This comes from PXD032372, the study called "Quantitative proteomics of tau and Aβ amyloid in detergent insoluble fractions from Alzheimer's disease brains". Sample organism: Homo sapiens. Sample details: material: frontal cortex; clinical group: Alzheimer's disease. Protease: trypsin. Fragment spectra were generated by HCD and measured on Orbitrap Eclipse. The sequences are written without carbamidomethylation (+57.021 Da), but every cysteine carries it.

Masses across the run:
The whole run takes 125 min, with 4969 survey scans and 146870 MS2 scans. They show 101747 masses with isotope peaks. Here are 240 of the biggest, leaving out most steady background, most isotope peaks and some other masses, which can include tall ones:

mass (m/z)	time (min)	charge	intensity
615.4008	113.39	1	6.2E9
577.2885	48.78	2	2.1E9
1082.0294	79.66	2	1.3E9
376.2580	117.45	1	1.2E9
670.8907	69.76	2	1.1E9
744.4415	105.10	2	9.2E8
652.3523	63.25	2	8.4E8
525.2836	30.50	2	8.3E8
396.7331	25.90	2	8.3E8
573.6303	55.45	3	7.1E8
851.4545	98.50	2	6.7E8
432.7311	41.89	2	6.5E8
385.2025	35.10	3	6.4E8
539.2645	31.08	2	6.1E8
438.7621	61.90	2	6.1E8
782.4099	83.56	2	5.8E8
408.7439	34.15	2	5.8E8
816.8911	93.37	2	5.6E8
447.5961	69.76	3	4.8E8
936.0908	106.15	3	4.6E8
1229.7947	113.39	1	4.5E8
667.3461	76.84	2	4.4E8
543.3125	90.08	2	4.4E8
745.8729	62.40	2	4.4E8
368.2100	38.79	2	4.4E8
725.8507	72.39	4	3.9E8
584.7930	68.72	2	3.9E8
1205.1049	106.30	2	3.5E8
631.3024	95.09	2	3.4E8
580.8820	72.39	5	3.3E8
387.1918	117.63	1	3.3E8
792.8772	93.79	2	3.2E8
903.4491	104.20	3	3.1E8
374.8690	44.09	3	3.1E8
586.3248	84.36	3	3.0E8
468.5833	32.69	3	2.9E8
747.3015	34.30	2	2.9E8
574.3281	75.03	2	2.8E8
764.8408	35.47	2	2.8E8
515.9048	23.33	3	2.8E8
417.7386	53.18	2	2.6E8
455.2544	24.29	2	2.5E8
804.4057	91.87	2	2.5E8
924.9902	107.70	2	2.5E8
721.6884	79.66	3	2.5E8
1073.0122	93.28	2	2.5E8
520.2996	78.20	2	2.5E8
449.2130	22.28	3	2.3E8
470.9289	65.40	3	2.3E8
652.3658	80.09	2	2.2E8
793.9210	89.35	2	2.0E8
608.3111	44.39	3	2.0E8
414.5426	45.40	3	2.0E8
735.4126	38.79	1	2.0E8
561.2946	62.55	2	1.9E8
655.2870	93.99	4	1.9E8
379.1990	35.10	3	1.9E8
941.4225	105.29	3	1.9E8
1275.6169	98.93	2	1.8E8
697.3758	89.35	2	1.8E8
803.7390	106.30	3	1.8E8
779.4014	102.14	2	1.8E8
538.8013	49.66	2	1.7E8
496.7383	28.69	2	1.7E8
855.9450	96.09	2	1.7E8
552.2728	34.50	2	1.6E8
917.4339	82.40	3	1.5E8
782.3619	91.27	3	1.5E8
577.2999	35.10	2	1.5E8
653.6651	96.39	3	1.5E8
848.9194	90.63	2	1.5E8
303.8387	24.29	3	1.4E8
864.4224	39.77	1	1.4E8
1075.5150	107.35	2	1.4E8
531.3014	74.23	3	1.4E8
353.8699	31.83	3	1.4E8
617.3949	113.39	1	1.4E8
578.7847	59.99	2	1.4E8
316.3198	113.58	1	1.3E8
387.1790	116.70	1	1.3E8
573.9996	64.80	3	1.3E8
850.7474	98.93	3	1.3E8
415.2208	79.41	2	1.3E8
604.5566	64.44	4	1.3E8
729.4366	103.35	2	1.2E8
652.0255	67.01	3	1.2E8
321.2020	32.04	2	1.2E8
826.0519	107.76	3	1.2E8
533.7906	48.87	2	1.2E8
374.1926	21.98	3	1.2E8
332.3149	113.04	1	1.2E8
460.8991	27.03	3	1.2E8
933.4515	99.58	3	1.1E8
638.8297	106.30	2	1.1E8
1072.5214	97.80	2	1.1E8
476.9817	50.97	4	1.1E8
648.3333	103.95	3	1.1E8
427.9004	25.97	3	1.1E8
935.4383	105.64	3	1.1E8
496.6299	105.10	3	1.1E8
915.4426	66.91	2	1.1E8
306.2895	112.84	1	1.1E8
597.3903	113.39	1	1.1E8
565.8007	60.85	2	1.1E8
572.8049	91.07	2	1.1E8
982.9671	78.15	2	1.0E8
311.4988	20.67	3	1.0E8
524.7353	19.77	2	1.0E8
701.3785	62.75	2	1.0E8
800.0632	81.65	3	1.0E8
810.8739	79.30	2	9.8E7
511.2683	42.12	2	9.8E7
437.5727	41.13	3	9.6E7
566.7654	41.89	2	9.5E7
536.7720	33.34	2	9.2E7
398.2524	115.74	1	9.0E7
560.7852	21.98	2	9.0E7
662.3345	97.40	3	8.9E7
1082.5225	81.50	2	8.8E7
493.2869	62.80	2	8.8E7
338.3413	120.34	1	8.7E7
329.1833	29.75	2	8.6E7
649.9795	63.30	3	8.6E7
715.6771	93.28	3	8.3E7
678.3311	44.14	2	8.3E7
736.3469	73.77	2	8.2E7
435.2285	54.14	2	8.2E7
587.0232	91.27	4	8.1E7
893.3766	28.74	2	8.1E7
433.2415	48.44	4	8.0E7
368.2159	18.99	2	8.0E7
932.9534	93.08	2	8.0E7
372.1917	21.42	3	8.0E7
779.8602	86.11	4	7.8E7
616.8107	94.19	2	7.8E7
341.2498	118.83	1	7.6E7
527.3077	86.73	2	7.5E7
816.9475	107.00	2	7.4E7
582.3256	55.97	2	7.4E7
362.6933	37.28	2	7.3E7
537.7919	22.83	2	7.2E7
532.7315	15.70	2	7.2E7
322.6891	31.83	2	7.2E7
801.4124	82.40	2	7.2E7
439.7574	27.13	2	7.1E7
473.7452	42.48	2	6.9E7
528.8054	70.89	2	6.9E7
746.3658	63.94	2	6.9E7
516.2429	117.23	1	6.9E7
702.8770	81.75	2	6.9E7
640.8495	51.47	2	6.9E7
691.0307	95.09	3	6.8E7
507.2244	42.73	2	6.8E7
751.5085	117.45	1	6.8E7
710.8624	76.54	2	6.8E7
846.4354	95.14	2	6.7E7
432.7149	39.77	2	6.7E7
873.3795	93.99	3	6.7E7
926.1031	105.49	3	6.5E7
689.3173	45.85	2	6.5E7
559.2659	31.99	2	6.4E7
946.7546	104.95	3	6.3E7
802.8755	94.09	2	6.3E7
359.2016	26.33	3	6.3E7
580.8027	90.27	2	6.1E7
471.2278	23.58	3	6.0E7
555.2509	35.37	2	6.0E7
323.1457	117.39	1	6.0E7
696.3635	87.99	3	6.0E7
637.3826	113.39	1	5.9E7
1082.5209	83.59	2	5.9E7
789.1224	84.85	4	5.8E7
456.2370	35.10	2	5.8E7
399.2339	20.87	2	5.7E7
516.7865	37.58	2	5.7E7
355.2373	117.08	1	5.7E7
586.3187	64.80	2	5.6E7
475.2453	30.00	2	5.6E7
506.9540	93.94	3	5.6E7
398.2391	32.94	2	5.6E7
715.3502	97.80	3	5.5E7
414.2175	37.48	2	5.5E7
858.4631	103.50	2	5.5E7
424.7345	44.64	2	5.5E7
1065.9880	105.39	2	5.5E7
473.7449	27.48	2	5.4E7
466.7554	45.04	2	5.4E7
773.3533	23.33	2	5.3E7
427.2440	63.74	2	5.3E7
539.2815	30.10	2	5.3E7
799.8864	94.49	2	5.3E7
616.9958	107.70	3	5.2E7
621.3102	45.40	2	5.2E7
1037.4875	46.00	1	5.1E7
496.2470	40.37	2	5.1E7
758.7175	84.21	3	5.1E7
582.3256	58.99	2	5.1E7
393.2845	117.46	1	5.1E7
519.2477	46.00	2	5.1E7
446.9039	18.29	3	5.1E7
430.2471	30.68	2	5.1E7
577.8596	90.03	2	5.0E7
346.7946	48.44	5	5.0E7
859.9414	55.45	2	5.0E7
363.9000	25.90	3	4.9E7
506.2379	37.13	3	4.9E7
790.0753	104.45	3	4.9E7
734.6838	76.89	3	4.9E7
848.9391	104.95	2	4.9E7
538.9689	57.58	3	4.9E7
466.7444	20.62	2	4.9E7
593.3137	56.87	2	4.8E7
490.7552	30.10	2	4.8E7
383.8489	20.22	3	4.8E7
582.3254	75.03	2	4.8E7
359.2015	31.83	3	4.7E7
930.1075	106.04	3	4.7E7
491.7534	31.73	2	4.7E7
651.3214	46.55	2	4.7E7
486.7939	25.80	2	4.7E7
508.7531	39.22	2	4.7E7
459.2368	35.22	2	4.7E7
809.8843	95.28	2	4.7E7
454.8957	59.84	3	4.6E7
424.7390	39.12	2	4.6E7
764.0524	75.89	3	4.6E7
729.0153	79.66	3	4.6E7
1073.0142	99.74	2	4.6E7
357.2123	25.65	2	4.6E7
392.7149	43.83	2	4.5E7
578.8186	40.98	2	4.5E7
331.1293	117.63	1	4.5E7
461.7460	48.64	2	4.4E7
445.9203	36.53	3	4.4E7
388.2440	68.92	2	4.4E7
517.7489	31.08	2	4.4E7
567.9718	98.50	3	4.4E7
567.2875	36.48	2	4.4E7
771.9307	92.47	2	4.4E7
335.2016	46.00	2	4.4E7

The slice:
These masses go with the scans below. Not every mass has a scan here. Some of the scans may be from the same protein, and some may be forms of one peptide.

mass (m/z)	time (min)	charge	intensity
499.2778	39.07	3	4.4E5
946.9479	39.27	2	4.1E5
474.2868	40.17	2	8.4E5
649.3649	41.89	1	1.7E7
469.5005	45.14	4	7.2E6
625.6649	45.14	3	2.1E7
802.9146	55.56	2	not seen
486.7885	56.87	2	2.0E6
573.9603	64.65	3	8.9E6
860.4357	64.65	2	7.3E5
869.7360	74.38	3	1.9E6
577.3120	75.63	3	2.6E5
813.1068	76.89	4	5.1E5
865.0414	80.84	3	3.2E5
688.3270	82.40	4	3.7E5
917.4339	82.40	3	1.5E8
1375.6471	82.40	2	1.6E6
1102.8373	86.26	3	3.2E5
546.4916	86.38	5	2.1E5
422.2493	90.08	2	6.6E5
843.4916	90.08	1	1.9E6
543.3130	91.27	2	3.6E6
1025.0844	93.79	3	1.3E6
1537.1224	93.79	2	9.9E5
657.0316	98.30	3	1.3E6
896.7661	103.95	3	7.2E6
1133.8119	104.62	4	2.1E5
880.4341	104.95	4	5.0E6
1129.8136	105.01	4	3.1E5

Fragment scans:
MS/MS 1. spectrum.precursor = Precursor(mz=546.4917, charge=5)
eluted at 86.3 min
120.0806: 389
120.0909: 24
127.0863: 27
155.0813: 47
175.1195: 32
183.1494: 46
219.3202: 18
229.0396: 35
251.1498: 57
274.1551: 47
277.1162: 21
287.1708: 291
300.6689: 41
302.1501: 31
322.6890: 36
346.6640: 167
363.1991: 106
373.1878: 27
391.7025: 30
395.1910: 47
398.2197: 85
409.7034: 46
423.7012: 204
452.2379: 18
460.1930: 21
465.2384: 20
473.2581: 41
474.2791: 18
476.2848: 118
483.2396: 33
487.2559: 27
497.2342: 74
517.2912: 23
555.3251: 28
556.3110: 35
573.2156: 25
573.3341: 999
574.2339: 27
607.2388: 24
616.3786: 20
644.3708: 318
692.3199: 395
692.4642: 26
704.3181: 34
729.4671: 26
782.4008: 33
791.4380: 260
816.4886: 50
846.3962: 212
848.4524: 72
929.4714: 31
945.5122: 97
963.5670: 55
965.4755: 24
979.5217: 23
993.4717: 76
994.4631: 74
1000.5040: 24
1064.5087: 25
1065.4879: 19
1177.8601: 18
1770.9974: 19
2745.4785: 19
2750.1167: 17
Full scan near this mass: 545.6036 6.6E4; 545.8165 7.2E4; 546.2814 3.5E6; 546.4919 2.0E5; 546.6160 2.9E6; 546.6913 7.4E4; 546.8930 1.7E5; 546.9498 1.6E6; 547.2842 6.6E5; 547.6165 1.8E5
Fragment ions: no assignments
Top hit: none found

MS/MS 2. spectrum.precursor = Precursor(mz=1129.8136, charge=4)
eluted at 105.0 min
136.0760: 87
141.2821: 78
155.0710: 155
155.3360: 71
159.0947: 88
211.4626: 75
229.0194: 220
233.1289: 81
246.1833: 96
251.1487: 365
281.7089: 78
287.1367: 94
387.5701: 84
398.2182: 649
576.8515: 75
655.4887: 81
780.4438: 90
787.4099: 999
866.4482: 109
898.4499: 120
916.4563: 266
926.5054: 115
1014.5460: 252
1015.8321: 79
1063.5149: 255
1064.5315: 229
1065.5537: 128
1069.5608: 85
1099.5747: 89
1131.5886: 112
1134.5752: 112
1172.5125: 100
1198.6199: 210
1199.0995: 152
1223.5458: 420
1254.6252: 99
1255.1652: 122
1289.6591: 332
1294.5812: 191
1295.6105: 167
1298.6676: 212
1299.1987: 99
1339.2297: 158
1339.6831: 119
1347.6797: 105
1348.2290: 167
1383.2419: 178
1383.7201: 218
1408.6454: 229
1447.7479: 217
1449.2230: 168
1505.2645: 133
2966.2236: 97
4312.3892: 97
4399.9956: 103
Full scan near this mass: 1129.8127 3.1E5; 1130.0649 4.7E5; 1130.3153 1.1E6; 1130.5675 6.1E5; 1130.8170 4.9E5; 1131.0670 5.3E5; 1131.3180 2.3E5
Fragment ions: 136.0760 [Y immonium]; 246.1833 [y2]; 251.1487 [b2]; 287.1367 [int TNA]; 398.2182 [b3]; 780.4438 [b7]; 787.4099 [y7]; 898.4499 [y8-H2O]; 916.4563 [y8]; 1014.5460 [b9]; 1063.5149 [y9]; 1069.5608 [b19²⁺]; 1223.5458 [y10]; 1254.6252 [b22²⁺]; 1289.6591 [b23-NH3²⁺]; 1294.5812 [y11]; 1347.6797 [b24²⁺]; 1383.2419 [b25²⁺]; 1408.6454 [y12]; 1447.7479 [b26²⁺]
Top hit: IHFPLATYAPVISAEK[+27.9949]AYHEQLSVAEITNACFEPANQMVK (30%); else IHFPLATYAPVIS[+27.9949]AEKAYHEQLSVAEITNACFEPANQMVK (5%); else none of these (65%)

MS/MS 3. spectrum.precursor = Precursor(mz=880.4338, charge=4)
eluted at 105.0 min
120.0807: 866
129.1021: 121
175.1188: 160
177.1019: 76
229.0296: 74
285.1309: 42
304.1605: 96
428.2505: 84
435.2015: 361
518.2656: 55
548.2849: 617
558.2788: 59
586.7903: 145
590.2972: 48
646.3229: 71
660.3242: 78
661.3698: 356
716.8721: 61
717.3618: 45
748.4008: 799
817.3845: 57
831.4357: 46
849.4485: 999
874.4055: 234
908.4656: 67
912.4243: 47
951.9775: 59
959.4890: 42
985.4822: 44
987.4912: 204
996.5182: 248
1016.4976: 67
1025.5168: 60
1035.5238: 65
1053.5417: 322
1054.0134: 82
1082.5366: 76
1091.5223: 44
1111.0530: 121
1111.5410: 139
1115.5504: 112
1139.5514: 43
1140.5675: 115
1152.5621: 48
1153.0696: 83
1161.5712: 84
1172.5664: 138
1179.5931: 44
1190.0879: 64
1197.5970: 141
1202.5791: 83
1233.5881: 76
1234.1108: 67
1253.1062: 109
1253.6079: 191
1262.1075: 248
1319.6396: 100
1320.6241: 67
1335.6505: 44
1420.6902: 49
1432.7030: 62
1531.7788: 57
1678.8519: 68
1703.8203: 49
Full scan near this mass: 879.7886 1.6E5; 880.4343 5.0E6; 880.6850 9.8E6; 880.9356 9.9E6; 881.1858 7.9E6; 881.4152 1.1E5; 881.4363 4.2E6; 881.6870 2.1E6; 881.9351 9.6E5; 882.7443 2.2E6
Fragment ions: 120.0807 [F immonium]; 175.1188 [y1]; 304.1605 [y2]; 428.2505 [b4]; 435.2015 [y3]; 518.2656 [y9-H2O²⁺]; 548.2849 [y4]; 558.2788 [b10²⁺]; 586.7903 [b11²⁺]; 590.2972 [y11-H2O²⁺]; 660.3242 [b12²⁺]; 661.3698 [y5]; 716.8721 [b13²⁺]; 748.4008 [y6]; 817.3845 [b7]; 831.4357 [y7-H2O]; 849.4485 [y7]; 874.4055 [b8]; 908.4656 [b16²⁺]; 912.4243 [y18-NH3²⁺]; 951.9775 [b17²⁺]; 987.4912 [b9]; 996.5182 [y8]; 1016.4976 [b18-H2O²⁺]; 1025.5168 [b18²⁺]; 1035.5238 [y9-H2O]; 1053.5417 [y9]; 1054.0134 [b19²⁺]; 1082.5366 [b20²⁺]; 1111.0530 [b21²⁺]; 1115.5504 [b10]; 1140.5675 [y10]; 1152.5621 [b22-H2O²⁺]; 1153.0696 [b22-NH3²⁺]; 1161.5712 [b22²⁺]; 1172.5664 [b11]; 1179.5931 [y11-H2O]; 1190.0879 [b23²⁺]; 1197.5970 [y11]; 1202.5791 [y23²⁺]; 1233.5881 [b24²⁺]; 1253.1062 [b25-H2O²⁺]; 1253.6079 [b25-NH3²⁺]; 1262.1075 [b25²⁺]; 1319.6396 [b12]; 1335.6505 [b26²⁺]; 1420.6902 [b28-H2O²⁺]; 1432.7030 [b13]; 1531.7788 [b14]; 1678.8519 [b15]; 1703.8203 [y17]
Top hit: KLADQCTGLQGFLVFHSFGGGTGSGFTSLLMER (99%)

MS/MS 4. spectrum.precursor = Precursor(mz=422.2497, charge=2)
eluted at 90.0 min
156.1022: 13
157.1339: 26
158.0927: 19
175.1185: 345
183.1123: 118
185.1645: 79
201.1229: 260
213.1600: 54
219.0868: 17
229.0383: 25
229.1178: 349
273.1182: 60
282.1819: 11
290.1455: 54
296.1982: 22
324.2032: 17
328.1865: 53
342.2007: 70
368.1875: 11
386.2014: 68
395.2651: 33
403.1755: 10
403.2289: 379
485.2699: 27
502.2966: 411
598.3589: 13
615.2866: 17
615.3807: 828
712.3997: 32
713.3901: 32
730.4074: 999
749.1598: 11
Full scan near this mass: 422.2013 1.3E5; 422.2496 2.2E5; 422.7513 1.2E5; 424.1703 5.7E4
Fragment ions: 158.0927 [y1-NH3]; 175.1185 [y1]; 185.1645 [int LV-CO]; 201.1229 [a2]; 213.1600 [int LV]; 229.1178 [b2]; 273.1182 [y2-NH3]; 290.1455 [y2]; 328.1865 [int DLV]; 342.2007 [b3]; 386.2014 [y3-NH3]; 403.2289 [y3]; 485.2699 [y4-NH3]; 502.2966 [y4]; 598.3589 [y5-NH3]; 615.3807 [y5]; 712.3997 [y6-H2O]; 730.4074 [y6]
Top hit: IDLVLDR (99%)

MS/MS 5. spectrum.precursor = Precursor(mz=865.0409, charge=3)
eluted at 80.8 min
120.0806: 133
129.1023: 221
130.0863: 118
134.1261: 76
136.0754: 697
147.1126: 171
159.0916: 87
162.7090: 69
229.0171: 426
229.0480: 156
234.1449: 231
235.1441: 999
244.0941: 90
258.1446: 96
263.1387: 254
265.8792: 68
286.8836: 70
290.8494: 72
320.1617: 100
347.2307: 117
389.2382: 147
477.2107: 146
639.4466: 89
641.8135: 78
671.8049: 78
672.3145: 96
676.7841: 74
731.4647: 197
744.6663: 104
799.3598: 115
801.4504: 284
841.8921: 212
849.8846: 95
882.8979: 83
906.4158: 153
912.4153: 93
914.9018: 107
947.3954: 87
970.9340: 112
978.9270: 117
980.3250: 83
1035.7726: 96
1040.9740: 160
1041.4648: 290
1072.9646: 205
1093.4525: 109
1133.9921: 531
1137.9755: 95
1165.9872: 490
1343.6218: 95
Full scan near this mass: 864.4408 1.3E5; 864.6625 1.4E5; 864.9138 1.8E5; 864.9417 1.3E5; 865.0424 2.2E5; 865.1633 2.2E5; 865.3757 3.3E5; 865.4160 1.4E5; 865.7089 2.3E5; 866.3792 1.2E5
Fragment ions: 120.0806 [F immonium]; 129.1023 [y1-H2O]; 130.0863 [y1-NH3]; 136.0754 [Y immonium]; 147.1126 [y1]; 235.1441 [a2]; 244.0941 [int GEG]; 258.1446 [y2-H2O]; 263.1387 [b2]; 320.1617 [b3]; 389.2382 [y3]; 849.8846 [y15²⁺]; 978.9270 [y17²⁺]; 1072.9646 [y19²⁺]; 1133.9921 [y21-CH4SO²⁺]; 1165.9872 [y21²⁺]
Top hit: YVGEGMEEGEFSEAREDM[+15.9949]AALEK (55%); else YVGEGM[+15.9949]EEGEFSEAREDMAALEK (35%)

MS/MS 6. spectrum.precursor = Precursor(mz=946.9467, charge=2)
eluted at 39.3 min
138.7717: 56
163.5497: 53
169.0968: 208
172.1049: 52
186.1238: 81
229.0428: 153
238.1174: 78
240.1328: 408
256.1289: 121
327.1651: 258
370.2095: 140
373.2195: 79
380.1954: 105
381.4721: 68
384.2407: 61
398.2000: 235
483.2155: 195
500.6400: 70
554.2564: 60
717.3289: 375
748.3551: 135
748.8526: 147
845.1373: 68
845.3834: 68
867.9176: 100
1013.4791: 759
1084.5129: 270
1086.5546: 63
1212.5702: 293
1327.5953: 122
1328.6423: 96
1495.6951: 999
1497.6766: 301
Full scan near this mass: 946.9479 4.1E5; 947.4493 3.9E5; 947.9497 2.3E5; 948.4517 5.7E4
Fragment ions: 169.0968 [int PA]; 238.1174 [b3-H2O]; 240.1328 [int PAA]; 256.1289 [b3]; 327.1651 [b4]; 370.2095 [a5]; 373.2195 [y3]; 380.1954 [b5-H2O]; 398.2000 [b5]; 483.2155 [int PADGAA]; 717.3289 [y6]; 748.3551 [y15²⁺]; 748.8526 [y15²⁺ isotope]; 845.3834 [y7]; 867.9176 [y18²⁺]; 1013.4791 [y9]; 1084.5129 [y10]; 1212.5702 [y12]; 1327.5953 [y13]; 1495.6951 [y15]
Top hit: ASPAAPADGAAPAQPSCPTR (99%)

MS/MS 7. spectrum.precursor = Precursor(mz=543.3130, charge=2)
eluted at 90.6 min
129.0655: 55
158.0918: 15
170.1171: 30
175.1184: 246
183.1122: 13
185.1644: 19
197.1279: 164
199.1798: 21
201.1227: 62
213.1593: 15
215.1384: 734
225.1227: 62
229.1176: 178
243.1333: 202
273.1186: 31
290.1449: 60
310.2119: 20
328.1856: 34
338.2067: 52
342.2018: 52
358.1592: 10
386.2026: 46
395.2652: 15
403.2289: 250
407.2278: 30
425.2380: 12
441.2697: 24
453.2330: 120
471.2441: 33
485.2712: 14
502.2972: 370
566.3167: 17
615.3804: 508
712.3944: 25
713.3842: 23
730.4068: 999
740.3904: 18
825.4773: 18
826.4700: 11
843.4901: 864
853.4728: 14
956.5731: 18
Relative to scan 4, this peptide measures about 242.13 Da heavier. The peaks in common include scan 4's y1, y2, y3, y4, y5 and y6. Shifted by that mass: scan 4's b2 to 471.2441 (b4 here).
Fragment ions: 158.0918 [y1-NH3]; 175.1184 [y1]; 185.1644 [int LV-CO]; 201.1227 [int ID-CO]; 213.1593 [int LV]; 215.1384 [a2]; 225.1227 [b2-H2O]; 229.1176 [int ID]; 243.1333 [b2]; 273.1186 [y2-NH3]; 290.1449 [y2]; 328.1856 [int DLV]; 338.2067 [b3-H2O]; 342.2018 [int IID]; 386.2026 [y3-NH3]; 403.2289 [y3]; 441.2697 [int IDLV]; 453.2330 [b4-H2O]; 471.2441 [b4]; 485.2712 [y4-NH3]; 502.2972 [y4]; 566.3167 [b5-H2O]; 615.3804 [y5]; 712.3944 [y6-H2O]; 713.3842 [y6-NH3]; 730.4068 [y6]; 825.4773 [y7-H2O]; 826.4700 [y7-NH3]; 843.4901 [y7]; 956.5731 [y8]
Top hit: EIIDLVLDR (99%)

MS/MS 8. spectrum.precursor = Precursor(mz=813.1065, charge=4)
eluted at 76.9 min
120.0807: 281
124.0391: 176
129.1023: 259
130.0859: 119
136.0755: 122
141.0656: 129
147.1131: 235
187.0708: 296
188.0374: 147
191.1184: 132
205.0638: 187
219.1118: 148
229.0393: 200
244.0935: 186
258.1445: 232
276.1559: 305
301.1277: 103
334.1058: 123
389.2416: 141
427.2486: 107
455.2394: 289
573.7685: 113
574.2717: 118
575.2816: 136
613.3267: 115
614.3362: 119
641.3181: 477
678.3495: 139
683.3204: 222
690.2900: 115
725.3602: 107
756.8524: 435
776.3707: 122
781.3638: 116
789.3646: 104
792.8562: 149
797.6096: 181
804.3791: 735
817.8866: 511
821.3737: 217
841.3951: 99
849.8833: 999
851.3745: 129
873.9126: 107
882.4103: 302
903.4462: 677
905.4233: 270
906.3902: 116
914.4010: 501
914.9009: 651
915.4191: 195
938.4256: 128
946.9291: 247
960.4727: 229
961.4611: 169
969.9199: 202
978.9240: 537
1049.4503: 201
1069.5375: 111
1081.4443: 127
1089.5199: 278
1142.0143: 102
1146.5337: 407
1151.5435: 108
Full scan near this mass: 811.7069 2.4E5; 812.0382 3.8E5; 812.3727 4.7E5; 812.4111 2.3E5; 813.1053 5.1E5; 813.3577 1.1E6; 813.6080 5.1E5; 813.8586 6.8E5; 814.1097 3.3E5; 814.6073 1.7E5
Fragment ions: 120.0807 [F immonium]; 129.1023 [y1-H2O]; 130.0859 [y1-NH3]; 136.0755 [Y immonium]; 147.1131 [y1]; 187.0708 [int GE]; 191.1184 [a2]; 205.0638 [int GM[+15.9949]]; 219.1118 [b2]; 244.0935 [int GEG]; 258.1445 [y2-H2O]; 276.1559 [y2]; 334.1058 [int EGM[+15.9949]]; 389.2416 [y3]; 455.2394 [b4]; 573.7685 [b10²⁺]; 574.2717 [b10²⁺ isotope]; 575.2816 [y10²⁺]; 613.3267 [a5]; 641.3181 [b5]; 678.3495 [y6]; 683.3204 [y12²⁺]; 756.8524 [y13²⁺]; 804.3791 [b6]; 817.8866 [y15-CH4SO²⁺]; 821.3737 [y14²⁺]; 849.8833 [y15²⁺]; 882.4103 [y16-CH4SO²⁺]; 903.4462 [b7]; 914.4010 [y16²⁺]; 914.9009 [y16²⁺ isotope]; 946.9291 [y17-CH4SO²⁺]; 960.4727 [b8]; 969.9199 [y17-H2O²⁺]; 978.9240 [y17²⁺]; 1089.5199 [b9]; 1146.5337 [b10]
Top hit: AFVHWYVGEGM[+15.9949]EEGEFSEAREDM[+15.9949]AALEK (99%)

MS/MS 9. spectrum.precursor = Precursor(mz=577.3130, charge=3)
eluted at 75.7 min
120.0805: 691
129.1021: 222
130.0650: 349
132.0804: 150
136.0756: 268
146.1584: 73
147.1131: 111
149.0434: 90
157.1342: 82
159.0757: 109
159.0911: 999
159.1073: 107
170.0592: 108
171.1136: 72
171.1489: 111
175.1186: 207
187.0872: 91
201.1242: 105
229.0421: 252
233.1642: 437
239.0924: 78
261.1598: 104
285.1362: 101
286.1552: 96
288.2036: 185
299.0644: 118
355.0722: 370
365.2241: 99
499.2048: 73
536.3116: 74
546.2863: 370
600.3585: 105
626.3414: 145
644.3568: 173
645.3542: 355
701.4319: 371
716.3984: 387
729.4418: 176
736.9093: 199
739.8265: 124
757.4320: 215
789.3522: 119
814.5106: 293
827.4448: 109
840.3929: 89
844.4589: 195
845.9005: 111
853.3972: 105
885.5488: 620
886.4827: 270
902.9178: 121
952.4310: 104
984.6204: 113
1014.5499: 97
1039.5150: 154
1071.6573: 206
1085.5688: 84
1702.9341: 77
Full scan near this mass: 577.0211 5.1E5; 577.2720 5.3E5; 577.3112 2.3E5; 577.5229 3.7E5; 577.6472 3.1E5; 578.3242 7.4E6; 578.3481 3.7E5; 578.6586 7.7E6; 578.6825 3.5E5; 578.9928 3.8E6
Fragment ions: 120.0805 [F immonium]; 175.1186 [y1]; 288.2036 [y2]; 546.2863 [y4]; 626.3414 [b6-H2O]; 644.3568 [b6]; 645.3542 [y5]; 716.3984 [y6]; 729.4418 [a7]; 757.4320 [b7]; 844.4589 [y7]; 886.4827 [b8]; 1014.5499 [b9]; 1085.5688 [b10]
Top hit: VFRPGSIEQAVEEIR (99%)

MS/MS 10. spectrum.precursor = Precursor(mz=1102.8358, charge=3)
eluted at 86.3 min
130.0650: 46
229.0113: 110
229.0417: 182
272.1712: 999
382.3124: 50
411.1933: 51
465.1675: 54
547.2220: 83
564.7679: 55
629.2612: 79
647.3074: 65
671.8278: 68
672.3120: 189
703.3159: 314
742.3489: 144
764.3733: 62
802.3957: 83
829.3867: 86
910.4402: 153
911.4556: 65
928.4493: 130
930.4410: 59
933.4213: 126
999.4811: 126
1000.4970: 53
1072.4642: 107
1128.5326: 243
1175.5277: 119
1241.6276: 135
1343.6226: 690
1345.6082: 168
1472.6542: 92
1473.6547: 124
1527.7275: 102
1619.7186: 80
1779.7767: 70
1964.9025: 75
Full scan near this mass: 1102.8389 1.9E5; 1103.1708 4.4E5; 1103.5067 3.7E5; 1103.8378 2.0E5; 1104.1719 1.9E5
Fragment ions: 272.1712 [y2]; 547.2220 [y4]; 564.7679 [b10²⁺]; 629.2612 [b5]; 671.8278 [b12²⁺]; 672.3120 [y11²⁺]; 703.3159 [y5]; 742.3489 [b6]; 764.3733 [b14²⁺]; 802.3957 [y6]; 829.3867 [b7]; 910.4402 [b8-H2O]; 928.4493 [b8]; 933.4213 [y7]; 999.4811 [b9]; 1128.5326 [b10]; 1175.5277 [y9]; 1241.6276 [b11]; 1343.6226 [y11]; 1472.6542 [y12]; 1473.6547 [y12 isotope]; 1527.7275 [b14]; 1619.7186 [y13]; 1779.7767 [y14]
Top hit: AYHEQLSVAEITNACFEPANQMVK[+27.9949]CDPR (90%)

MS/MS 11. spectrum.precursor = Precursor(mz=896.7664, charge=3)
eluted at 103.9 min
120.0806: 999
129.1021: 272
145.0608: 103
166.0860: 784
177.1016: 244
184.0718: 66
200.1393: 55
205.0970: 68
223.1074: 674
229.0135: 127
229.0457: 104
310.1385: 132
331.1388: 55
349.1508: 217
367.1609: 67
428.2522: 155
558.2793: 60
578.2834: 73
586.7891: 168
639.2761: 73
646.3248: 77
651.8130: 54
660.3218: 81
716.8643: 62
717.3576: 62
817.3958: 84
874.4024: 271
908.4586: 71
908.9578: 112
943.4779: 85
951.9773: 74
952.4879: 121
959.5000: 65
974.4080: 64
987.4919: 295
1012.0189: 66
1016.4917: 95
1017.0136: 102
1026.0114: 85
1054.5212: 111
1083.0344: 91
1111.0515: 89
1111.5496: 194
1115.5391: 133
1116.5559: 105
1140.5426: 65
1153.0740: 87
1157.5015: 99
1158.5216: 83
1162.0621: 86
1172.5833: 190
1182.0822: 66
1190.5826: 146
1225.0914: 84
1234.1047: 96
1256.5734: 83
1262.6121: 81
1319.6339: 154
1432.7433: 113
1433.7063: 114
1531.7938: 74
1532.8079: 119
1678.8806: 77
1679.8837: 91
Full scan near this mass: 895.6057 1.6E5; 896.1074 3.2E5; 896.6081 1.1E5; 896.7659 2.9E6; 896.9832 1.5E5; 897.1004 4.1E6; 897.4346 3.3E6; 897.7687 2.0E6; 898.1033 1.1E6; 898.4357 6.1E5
Relative to scan 3, this peptide measures about 830.43 Da lighter. The peaks in common include scan 3's b12, b12²⁺, b13²⁺, b14, b15, b16²⁺, b17²⁺ and b21²⁺. Shifted by that mass: scan 3's y8 to 166.0860 (y1 here), y9 to 223.1074 (y2 here), y10 to 310.1385 (y3 here), y11 to 367.1609 (y4 here).
Fragment ions: 120.0806 [F immonium]; 145.0608 [int GS]; 166.0860 [y1]; 205.0970 [y2-H2O]; 223.1074 [y2]; 310.1385 [y3]; 349.1508 [y4-H2O]; 367.1609 [y4]; 428.2522 [b4]; 558.2793 [b10²⁺]; 578.2834 [b11-NH3²⁺]; 586.7891 [b11²⁺]; 639.2761 [y8]; 651.8130 [b12-NH3²⁺]; 660.3218 [b12²⁺]; 716.8643 [b13²⁺]; 817.3958 [b7]; 874.4024 [b8]; 908.4586 [b16²⁺]; 908.9578 [b16²⁺ isotope]; 943.4779 [b17-NH3²⁺]; 951.9773 [b17²⁺]; 959.5000 [a9]; 987.4919 [b9]; 1016.4917 [b18-H2O²⁺]; 1017.0136 [b18-NH3²⁺]; 1111.0515 [b21²⁺]; 1111.5496 [b21²⁺ isotope]; 1115.5391 [b10]; 1153.0740 [b22-NH3²⁺]; 1157.5015 [y12]; 1172.5833 [b11]; 1225.0914 [b24-NH3²⁺]; 1256.5734 [y13]; 1319.6339 [b12]; 1432.7433 [b13]; 1531.7938 [b14]; 1532.8079 [b14 isotope]; 1678.8806 [b15]; 1679.8837 [b15 isotope]
Top hit: KLADQCTGLQGFLVFHSFGGGTGSGF (99%)

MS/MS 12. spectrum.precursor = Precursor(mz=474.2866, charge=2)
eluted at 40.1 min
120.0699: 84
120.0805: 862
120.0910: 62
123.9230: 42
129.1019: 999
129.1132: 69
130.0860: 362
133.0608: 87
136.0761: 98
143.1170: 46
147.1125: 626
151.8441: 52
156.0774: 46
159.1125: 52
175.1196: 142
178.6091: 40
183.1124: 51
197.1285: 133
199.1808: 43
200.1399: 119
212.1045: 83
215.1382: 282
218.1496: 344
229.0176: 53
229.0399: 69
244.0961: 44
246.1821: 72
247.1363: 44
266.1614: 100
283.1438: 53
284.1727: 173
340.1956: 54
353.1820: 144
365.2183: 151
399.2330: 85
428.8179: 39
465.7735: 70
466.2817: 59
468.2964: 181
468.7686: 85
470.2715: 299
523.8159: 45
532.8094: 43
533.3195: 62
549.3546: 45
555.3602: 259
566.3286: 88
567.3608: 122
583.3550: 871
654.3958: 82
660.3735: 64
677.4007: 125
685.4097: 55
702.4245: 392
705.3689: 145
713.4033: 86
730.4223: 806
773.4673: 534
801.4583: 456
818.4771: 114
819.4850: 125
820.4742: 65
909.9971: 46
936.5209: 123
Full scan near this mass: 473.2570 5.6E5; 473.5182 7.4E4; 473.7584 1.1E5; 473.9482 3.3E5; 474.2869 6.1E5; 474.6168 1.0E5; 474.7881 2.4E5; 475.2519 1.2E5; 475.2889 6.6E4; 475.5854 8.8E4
Fragment ions: 120.0805 [F immonium]; 129.1019 [y1-H2O]; 129.1132 [a1]; 130.0860 [y1-NH3]; 147.1125 [y1]; 200.1399 [y2-H2O]; 218.1496 [y2]; 365.2183 [y3]; 399.2330 [b3]; 465.7735 [p-NH3²⁺]; 470.2715 [b4]; 555.3602 [a5]; 566.3286 [b5-NH3]; 583.3550 [b5]; 660.3735 [y6-H2O]; 702.4245 [a6]; 713.4033 [b6-NH3]; 730.4223 [b6]; 773.4673 [a7]; 801.4583 [b7]
Top hit: RIEAIFAK (99%)

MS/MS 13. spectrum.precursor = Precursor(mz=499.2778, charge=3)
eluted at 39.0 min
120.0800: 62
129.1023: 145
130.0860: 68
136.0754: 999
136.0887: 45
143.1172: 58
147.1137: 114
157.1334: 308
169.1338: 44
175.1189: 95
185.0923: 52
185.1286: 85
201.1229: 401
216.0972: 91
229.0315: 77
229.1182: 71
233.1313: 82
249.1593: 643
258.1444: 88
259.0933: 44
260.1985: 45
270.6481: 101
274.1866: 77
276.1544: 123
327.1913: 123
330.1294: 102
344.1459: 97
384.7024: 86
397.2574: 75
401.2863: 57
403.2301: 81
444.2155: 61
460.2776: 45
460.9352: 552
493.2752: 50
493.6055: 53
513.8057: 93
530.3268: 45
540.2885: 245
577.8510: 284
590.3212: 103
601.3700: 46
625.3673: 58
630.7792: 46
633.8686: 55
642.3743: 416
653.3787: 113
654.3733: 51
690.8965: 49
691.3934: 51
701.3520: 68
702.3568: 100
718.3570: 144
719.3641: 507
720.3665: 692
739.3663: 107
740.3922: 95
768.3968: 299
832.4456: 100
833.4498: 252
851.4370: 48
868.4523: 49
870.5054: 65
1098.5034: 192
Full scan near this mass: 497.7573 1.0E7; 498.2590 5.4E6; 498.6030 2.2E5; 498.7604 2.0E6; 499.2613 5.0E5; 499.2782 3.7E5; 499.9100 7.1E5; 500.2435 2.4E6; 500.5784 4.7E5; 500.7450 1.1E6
Fragment ions: 175.1189 [y1]; 185.0923 [a2]; 401.2863 [y3]; 460.9352 [y12³⁺]; 493.2752 [p-H2O³⁺]; 493.6055 [p-NH3³⁺]; 513.8057 [y9²⁺]; 530.3268 [y4]; 577.8510 [y10²⁺]; 601.3700 [y5]; 633.8686 [y11-NH3²⁺]; 642.3743 [y11²⁺]; 690.8965 [y12²⁺]; 691.3934 [y12²⁺ isotope]; 870.5054 [y8]
Top hit: DPEKRPTAAELLR (90%)
Probable co-eluting peptide: DIDIHEVR/2 at m/z 498.76, with 229.1182 [b2]; 274.1866 [y2]; 344.1459 [b3]; 403.2301 [y3]; 540.2885 [y4]; 768.3968 [y6]

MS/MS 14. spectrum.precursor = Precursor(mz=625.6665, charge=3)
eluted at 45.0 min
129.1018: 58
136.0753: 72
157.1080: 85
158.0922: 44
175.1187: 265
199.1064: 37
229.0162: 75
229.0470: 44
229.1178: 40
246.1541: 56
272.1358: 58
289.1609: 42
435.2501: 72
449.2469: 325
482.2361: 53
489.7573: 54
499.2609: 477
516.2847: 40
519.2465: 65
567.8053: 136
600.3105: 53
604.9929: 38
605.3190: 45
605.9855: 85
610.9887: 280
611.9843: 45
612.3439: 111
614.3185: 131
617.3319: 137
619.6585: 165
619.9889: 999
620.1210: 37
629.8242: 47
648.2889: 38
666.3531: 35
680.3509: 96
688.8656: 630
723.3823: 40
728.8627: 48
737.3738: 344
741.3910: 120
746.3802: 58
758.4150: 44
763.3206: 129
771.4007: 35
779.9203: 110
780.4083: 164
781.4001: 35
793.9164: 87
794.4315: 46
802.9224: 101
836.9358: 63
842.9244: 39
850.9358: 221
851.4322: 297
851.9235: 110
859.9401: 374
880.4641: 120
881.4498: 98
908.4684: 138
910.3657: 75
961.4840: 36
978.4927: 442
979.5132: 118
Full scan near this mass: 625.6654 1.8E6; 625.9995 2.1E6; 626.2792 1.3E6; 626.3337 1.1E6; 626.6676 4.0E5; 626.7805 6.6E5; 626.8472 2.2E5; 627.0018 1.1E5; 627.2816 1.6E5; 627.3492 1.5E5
Fragment ions: 136.0753 [Y immonium]; 157.1080 [y1-H2O]; 158.0922 [y1-NH3]; 175.1187 [y1]; 199.1064 [int PT]; 229.1178 [int LD]; 272.1358 [y2-NH3]; 289.1609 [y2]; 449.2469 [b7²⁺]; 482.2361 [b4-NH3]; 489.7573 [y8²⁺]; 499.2609 [b4]; 516.2847 [y4]; 567.8053 [y9²⁺]; 600.3105 [y5-NH3]; 612.3439 [b5]; 617.3319 [y5]; 619.6585 [p-H2O³⁺]; 619.9889 [p-NH3³⁺]; 629.8242 [b10²⁺]; 680.3509 [b11²⁺]; 688.8656 [y11²⁺]; 723.3823 [b6-H2O]; 728.8627 [b12-NH3²⁺]; 737.3738 [b12²⁺]; 741.3910 [b6]; 746.3802 [y12²⁺]; 780.4083 [y6]; 793.9164 [b13²⁺]; 802.9224 [y13²⁺]; 850.9358 [b14²⁺]; 851.4322 [y14-NH3²⁺]; 859.9401 [y14²⁺]; 880.4641 [b7-NH3]; 881.4498 [y7]; 961.4840 [y8-NH3]; 978.4927 [y8]
Top hit: RNLDIERPTYTNLNR (99%)

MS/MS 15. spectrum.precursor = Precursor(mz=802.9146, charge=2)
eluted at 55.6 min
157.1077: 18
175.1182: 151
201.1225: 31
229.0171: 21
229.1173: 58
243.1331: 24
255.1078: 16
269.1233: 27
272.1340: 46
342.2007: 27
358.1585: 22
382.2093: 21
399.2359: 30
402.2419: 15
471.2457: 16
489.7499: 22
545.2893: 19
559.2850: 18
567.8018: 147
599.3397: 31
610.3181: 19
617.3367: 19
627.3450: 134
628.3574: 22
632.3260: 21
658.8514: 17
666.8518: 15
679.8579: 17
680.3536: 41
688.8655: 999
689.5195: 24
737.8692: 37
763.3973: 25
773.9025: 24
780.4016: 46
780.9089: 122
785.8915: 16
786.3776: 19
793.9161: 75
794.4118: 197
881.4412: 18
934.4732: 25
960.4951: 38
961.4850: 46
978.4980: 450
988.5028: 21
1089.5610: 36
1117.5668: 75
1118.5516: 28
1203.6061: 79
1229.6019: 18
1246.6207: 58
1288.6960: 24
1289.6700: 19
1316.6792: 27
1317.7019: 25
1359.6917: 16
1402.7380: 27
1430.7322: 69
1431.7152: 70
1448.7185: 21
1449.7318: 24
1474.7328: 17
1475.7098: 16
Compared with scan 14, the neutral mass is about 270.16 Da lighter. Recurring here: scan 14's y1, y5, y6, y7, y8, y8²⁺, y9²⁺ and y11²⁺.
Fragment ions: 157.1077 [y1-H2O]; 175.1182 [y1]; 201.1225 [a2]; 229.1173 [b2]; 243.1331 [int IE]; 272.1340 [y2-NH3]; 342.2007 [b3]; 358.1585 [int DIE]; 399.2359 [int IER]; 402.2419 [y3]; 471.2457 [b4]; 489.7499 [y8²⁺]; 545.2893 [b9²⁺]; 559.2850 [y9-NH3²⁺]; 567.8018 [y9²⁺]; 610.3181 [b5-NH3]; 617.3367 [y5]; 627.3450 [b5]; 632.3260 [y10²⁺]; 658.8514 [b11²⁺]; 679.8579 [y11-H2O²⁺]; 680.3536 [y11-NH3²⁺]; 688.8655 [y11²⁺]; 737.8692 [y12-NH3²⁺]; 780.4016 [y6]; 793.9161 [p-H2O²⁺]; 794.4118 [p-NH3²⁺]; 881.4412 [y7]; 960.4951 [y8-H2O]; 961.4850 [y8-NH3]; 978.4980 [y8]; 988.5028 [b8]; 1089.5610 [b9]; 1117.5668 [y9-NH3]; 1203.6061 [b10]; 1246.6207 [y10-NH3]; 1316.6792 [b11]; 1359.6917 [y11-NH3]; 1402.7380 [a12]; 1430.7322 [b12]; 1474.7328 [y12-NH3]
Top hit: LDIERPTYTNLNR (90%)

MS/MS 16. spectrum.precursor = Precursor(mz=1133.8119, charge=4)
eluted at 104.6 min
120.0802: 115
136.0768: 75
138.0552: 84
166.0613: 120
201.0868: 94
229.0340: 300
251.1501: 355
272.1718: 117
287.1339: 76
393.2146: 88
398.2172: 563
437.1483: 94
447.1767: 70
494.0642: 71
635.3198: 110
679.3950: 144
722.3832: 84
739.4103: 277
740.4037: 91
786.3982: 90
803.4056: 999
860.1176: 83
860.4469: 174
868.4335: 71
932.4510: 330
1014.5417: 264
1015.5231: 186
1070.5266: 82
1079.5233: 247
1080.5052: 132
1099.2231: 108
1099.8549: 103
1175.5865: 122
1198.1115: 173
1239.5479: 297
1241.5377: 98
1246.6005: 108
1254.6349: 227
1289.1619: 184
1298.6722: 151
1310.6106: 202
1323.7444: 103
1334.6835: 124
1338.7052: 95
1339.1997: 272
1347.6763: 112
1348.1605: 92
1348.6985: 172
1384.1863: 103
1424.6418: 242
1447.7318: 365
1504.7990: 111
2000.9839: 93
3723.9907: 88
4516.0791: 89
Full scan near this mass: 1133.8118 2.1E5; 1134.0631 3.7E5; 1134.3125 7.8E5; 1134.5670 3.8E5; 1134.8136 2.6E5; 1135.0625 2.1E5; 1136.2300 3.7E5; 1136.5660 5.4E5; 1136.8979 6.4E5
Fragment ions: 120.0802 [F immonium]; 136.0768 [Y immonium]; 201.0868 [int AE]; 251.1501 [b2]; 287.1339 [int TNA]; 393.2146 [y3]; 398.2172 [b3]; 437.1483 [int CFE]; 635.3198 [y5]; 679.3950 [b6]; 739.4103 [y7-CH4SO]; 803.4056 [y7]; 932.4510 [y8]; 1014.5417 [b9]; 1015.5231 [y9-CH4SO]; 1079.5233 [y9]; 1198.1115 [b21²⁺]; 1239.5479 [y10]; 1254.6349 [b22²⁺]; 1289.1619 [b23-H2O²⁺]; 1310.6106 [y11]; 1323.7444 [b12]; 1338.7052 [b24-H2O²⁺]; 1339.1997 [b24-NH3²⁺]; 1347.6763 [b24²⁺]; 1424.6418 [y12]; 1447.7318 [b26²⁺]
Top hit: IHFPLATYAPVISAEK[+27.9949]AYHEQLSVAEITNACFEPANQM[+15.9949]VK (35%); else IHFPLATYAPVIS[+27.9949]AEKAYHEQLSVAEITNACFEPANQM[+15.9949]VK (5%); else none of these (60%)

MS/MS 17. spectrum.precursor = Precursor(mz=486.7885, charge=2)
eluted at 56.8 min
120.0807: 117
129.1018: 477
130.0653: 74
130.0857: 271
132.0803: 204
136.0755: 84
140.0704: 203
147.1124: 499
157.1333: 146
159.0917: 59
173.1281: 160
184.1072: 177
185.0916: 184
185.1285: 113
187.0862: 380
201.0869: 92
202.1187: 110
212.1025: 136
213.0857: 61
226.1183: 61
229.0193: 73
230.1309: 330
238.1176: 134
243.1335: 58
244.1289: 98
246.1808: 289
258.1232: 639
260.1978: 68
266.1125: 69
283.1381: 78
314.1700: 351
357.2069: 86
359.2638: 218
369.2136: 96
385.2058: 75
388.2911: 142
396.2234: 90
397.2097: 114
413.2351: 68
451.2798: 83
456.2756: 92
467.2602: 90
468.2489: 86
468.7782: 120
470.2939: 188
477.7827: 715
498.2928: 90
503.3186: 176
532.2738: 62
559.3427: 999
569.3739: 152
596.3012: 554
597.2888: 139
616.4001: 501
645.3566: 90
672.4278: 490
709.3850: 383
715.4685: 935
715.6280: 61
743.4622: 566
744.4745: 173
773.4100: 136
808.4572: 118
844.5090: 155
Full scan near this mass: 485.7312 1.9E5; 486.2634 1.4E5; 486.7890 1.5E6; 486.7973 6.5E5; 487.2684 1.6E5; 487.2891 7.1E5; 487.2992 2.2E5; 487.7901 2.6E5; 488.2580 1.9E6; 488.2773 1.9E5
Fragment ions: 129.1018 [y1-H2O]; 130.0857 [y1-NH3]; 147.1124 [y1]; 260.1978 [y2]; 388.2911 [y3]; 470.2939 [int IDKL]; 477.7827 [p-H2O²⁺]; 503.3186 [y4]; 616.4001 [y5]; 715.4685 [y6]; 808.4572 [b7-H2O]; 844.5090 [y7]
Top hit: QEVIDKLK (99%)

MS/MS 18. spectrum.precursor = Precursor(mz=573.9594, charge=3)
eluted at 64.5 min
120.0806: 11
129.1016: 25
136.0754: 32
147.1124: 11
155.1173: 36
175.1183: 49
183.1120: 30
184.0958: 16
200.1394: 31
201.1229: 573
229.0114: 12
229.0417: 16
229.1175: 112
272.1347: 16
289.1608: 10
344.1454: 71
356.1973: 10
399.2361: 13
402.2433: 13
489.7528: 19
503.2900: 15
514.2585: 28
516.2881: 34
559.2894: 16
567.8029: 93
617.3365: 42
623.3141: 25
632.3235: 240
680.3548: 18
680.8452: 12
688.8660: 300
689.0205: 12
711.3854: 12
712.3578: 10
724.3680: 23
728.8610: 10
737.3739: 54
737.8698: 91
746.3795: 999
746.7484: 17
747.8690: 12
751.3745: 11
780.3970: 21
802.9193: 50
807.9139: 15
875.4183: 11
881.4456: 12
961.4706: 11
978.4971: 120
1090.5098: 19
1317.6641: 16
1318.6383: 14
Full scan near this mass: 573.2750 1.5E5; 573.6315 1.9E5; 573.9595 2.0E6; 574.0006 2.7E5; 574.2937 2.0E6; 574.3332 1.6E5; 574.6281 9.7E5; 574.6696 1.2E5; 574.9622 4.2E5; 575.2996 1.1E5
Compared with scan 15, the neutral mass is about 115.04 Da heavier. Recurring here: scan 15's y5, y6, y7, y8, y8²⁺, y9²⁺, y10²⁺ and y11²⁺.
Fragment ions: 136.0754 [Y immonium]; 175.1183 [y1]; 201.1229 [a2]; 229.1175 [b2]; 272.1347 [y2-NH3]; 289.1608 [y2]; 344.1454 [b3]; 399.2361 [int IER]; 402.2433 [y3]; 489.7528 [y8²⁺]; 514.2585 [int DIER]; 516.2881 [y4]; 559.2894 [y9-NH3²⁺]; 567.8029 [y9²⁺]; 617.3365 [y5]; 623.3141 [y10-H2O²⁺]; 632.3235 [y10²⁺]; 680.3548 [y11-NH3²⁺]; 688.8660 [y11²⁺]; 737.3739 [y12-H2O²⁺]; 737.8698 [y12-NH3²⁺]; 746.3795 [y12²⁺]; 780.3970 [y6]; 802.9193 [y13²⁺]; 881.4456 [y7]; 961.4706 [y8-NH3]; 978.4971 [y8]
Top hit: N[+0.9840]LDIERPTYTNLNR (99%)

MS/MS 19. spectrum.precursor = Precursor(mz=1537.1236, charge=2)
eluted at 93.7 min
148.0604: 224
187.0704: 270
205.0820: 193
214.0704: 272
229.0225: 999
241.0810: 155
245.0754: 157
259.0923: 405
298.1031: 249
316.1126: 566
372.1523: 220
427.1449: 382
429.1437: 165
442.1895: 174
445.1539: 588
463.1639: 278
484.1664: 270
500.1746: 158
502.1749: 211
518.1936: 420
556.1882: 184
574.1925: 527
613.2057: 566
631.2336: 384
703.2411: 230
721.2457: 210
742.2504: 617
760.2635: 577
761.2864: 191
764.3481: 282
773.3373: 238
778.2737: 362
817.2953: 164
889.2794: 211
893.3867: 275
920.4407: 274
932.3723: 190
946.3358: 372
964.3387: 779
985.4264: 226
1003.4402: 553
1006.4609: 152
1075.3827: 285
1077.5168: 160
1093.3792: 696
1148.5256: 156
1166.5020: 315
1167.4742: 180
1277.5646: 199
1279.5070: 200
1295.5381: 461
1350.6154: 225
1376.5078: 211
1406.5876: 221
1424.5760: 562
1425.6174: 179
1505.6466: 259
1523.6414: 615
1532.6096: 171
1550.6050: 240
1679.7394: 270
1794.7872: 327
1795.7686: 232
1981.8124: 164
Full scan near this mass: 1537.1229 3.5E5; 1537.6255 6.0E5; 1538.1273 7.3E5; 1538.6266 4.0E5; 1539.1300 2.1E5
Fragment ions: 148.0604 [y1]; 187.0704 [int EG]; 245.0754 [b2]; 259.0923 [y2-H2O]; 316.1126 [y3-H2O]; 429.1437 [b4-H2O]; 445.1539 [y4-H2O]; 463.1639 [y4]; 500.1746 [b5-H2O]; 518.1936 [b5]; 574.1925 [y5-H2O]; 703.2411 [y6-H2O]; 721.2457 [y6]; 760.2635 [y7-H2O]; 778.2737 [y7]; 946.3358 [y9-H2O]; 964.3387 [y9]; 985.4264 [b9-H2O]; 1003.4402 [b9]; 1075.3827 [y10-H2O]; 1093.3792 [y10]; 1166.5020 [b10]; 1295.5381 [b11]; 1376.5078 [y13-H2O]; 1406.5876 [b12-H2O]; 1424.5760 [b12]; 1505.6466 [b13-H2O]; 1523.6414 [b13]; 1532.6096 [y15-H2O]; 1550.6050 [y15]; 1679.7394 [b15]; 1794.7872 [b16]
Top hit: EDMAALEKDYEEVGVDSVEGEGEEEGEE (98%)

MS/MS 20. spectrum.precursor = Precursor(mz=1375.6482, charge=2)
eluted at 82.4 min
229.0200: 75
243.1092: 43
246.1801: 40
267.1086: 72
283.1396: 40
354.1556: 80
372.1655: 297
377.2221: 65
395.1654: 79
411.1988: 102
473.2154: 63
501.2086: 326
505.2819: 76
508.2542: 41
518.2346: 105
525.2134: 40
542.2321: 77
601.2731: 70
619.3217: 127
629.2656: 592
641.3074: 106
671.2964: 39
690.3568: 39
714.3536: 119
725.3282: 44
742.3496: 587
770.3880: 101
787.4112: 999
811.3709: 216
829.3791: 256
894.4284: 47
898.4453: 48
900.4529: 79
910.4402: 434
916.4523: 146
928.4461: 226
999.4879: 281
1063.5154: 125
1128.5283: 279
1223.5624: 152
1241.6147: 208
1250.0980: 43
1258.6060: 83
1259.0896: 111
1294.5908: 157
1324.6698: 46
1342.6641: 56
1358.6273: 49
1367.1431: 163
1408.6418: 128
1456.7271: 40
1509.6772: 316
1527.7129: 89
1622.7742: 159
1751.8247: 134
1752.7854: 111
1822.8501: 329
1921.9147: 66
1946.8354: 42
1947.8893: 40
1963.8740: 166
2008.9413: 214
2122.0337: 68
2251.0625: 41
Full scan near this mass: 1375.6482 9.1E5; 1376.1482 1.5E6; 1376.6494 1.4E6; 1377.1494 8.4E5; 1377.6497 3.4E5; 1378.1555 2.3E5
Compared with scan 10, the neutral mass is about 556.20 Da lighter. Shared peaks include that scan's b5, b6, b7, b8, b9, b10 and b11. Moved by the same mass: scan 10's y7 to 377.2221 (y3 here), y9 to 619.3217 (y5 here), y11 to 787.4112 (y7 here), y12 to 916.4523 (y8 here), y13 to 1063.5154 (y9 here).
Fragment ions: 243.1092 [int NQ]; 246.1801 [y2]; 267.1086 [int HE]; 283.1396 [int PAN]; 354.1556 [b3-H2O]; 372.1655 [b3]; 377.2221 [y3]; 395.1654 [int HEQ]; 411.1988 [int PANQ]; 473.2154 [a4]; 501.2086 [b4]; 505.2819 [y4]; 508.2542 [int HEQL]; 601.2731 [a5]; 619.3217 [y5]; 629.2656 [b5]; 641.3074 [int PANQMV]; 690.3568 [y6]; 714.3536 [a6]; 725.3282 [b6-NH3]; 742.3496 [b6]; 770.3880 [y7-NH3]; 787.4112 [y7]; 811.3709 [b7-H2O]; 829.3791 [b7]; 898.4453 [y8-H2O]; 900.4529 [a8]; 910.4402 [b8-H2O]; 916.4523 [y8]; 928.4461 [b8]; 999.4879 [b9]; 1063.5154 [y9]; 1128.5283 [b10]; 1223.5624 [y10]; 1241.6147 [b11]; 1250.0980 [y22-NH3²⁺]; 1258.6060 [y22²⁺]; 1294.5908 [y11]; 1324.6698 [b12-H2O]; 1342.6641 [b12]; 1367.1431 [p-NH3²⁺]; 1408.6418 [y12]; 1456.7271 [b13]; 1509.6772 [y13]; 1622.7742 [y14]; 1751.8247 [y15]; 1822.8501 [y16]; 1921.9147 [y17]; 1946.8354 [b17-NH3]; 1963.8740 [b17]; 2008.9413 [y18]; 2122.0337 [y19]
Top hit: AYHEQLSVAEITNACFEPANQMVK (99%)

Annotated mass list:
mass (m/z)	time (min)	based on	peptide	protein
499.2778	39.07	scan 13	DPEKRPTAAELLR	OXSR1
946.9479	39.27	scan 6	ASPAAPADGAAPAQPSCPTR	a variant or close relative of CAMSAP3
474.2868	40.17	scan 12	RIEAIFAK	CAMSAP3
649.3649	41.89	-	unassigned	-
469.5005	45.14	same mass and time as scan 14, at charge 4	RNLDIERPTYTNLNR	TUBA1B (or a close relative)
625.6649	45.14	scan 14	RNLDIERPTYTNLNR	TUBA1B (or a close relative)
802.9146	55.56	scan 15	LDIERPTYTNLNR	TUBA1B (or a close relative)
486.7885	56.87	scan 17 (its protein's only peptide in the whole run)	QEVIDKLK	IKBKG (rests on one peptide)
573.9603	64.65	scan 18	N[+0.9840]LDIERPTYTNLNR	TUBA1B (or a close relative)
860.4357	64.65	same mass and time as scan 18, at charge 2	N[+0.9840]LDIERPTYTNLNR	TUBA1B (or a close relative)
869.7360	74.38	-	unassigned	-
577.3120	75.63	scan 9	VFRPGSIEQAVEEIR	TPRG1L
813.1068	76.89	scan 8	AFVHWYVGEGM[+15.9949]EEGEFSEAREDM[+15.9949]AALEK	TUBA1B (or a close relative)
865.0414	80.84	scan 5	YVGEGMEEGEFSEAREDM[+15.9949]AALEK (site uncertain)	TUBA1B (or a close relative)
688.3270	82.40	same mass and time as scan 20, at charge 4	AYHEQLSVAEITNACFEPANQMVK	TUBA1B (or a close relative)
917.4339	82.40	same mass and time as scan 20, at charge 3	AYHEQLSVAEITNACFEPANQMVK	TUBA1B (or a close relative)
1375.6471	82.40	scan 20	AYHEQLSVAEITNACFEPANQMVK	TUBA1B (or a close relative)
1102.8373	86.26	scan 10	AYHEQLSVAEITNACFEPANQMVK[+27.9949]CDPR	TUBA1B (or a close relative)
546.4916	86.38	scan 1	unassigned	-
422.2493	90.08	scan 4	IDLVLDR	TUBA1B (or a close relative)
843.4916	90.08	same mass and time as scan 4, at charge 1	IDLVLDR	TUBA1B (or a close relative)
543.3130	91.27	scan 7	EIIDLVLDR	TUBA1B (or a close relative)
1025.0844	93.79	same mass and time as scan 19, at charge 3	EDMAALEKDYEEVGVDSVEGEGEEEGEE	TUBA1B (or a close relative)
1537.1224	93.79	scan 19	EDMAALEKDYEEVGVDSVEGEGEEEGEE	TUBA1B (or a close relative)
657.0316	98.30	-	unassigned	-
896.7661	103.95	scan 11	KLADQCTGLQGFLVFHSFGGGTGSGF	TUBA1B (or a close relative)
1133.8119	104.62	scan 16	IHFPLATYAPVISAEK[+27.9949]AYHEQLSVAEITNACFEPANQM[+15.9949]VK (only a guess)	TUBA1B (or a close relative), if the peptide is right
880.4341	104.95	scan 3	KLADQCTGLQGFLVFHSFGGGTGSGFTSLLMER	TUBA1B (or a close relative)
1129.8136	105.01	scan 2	IHFPLATYAPVISAEK[+27.9949]AYHEQLSVAEITNACFEPANQMVK (only a guess)	TUBA1B (or a close relative), if the peptide is right

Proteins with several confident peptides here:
- Scans 3, 4, 5, 7, 8, 10, 11, 14, 15, 18, 19 and 20: 12 peptides of Tubulin alpha-1B chain (TUBA1B, P68363). These scans cover residues 113-121, 124-156, 215-229, 281-308 and 403-450 of its 451 residues. Each could also come from a close relative. Scans 2 and 16 may belong here too.
- Scans 6 and 12: 2 peptides of Calmodulin-regulated spectrin-associated protein 3 (CAMSAP3, Q9P1Y5) or of its close relatives.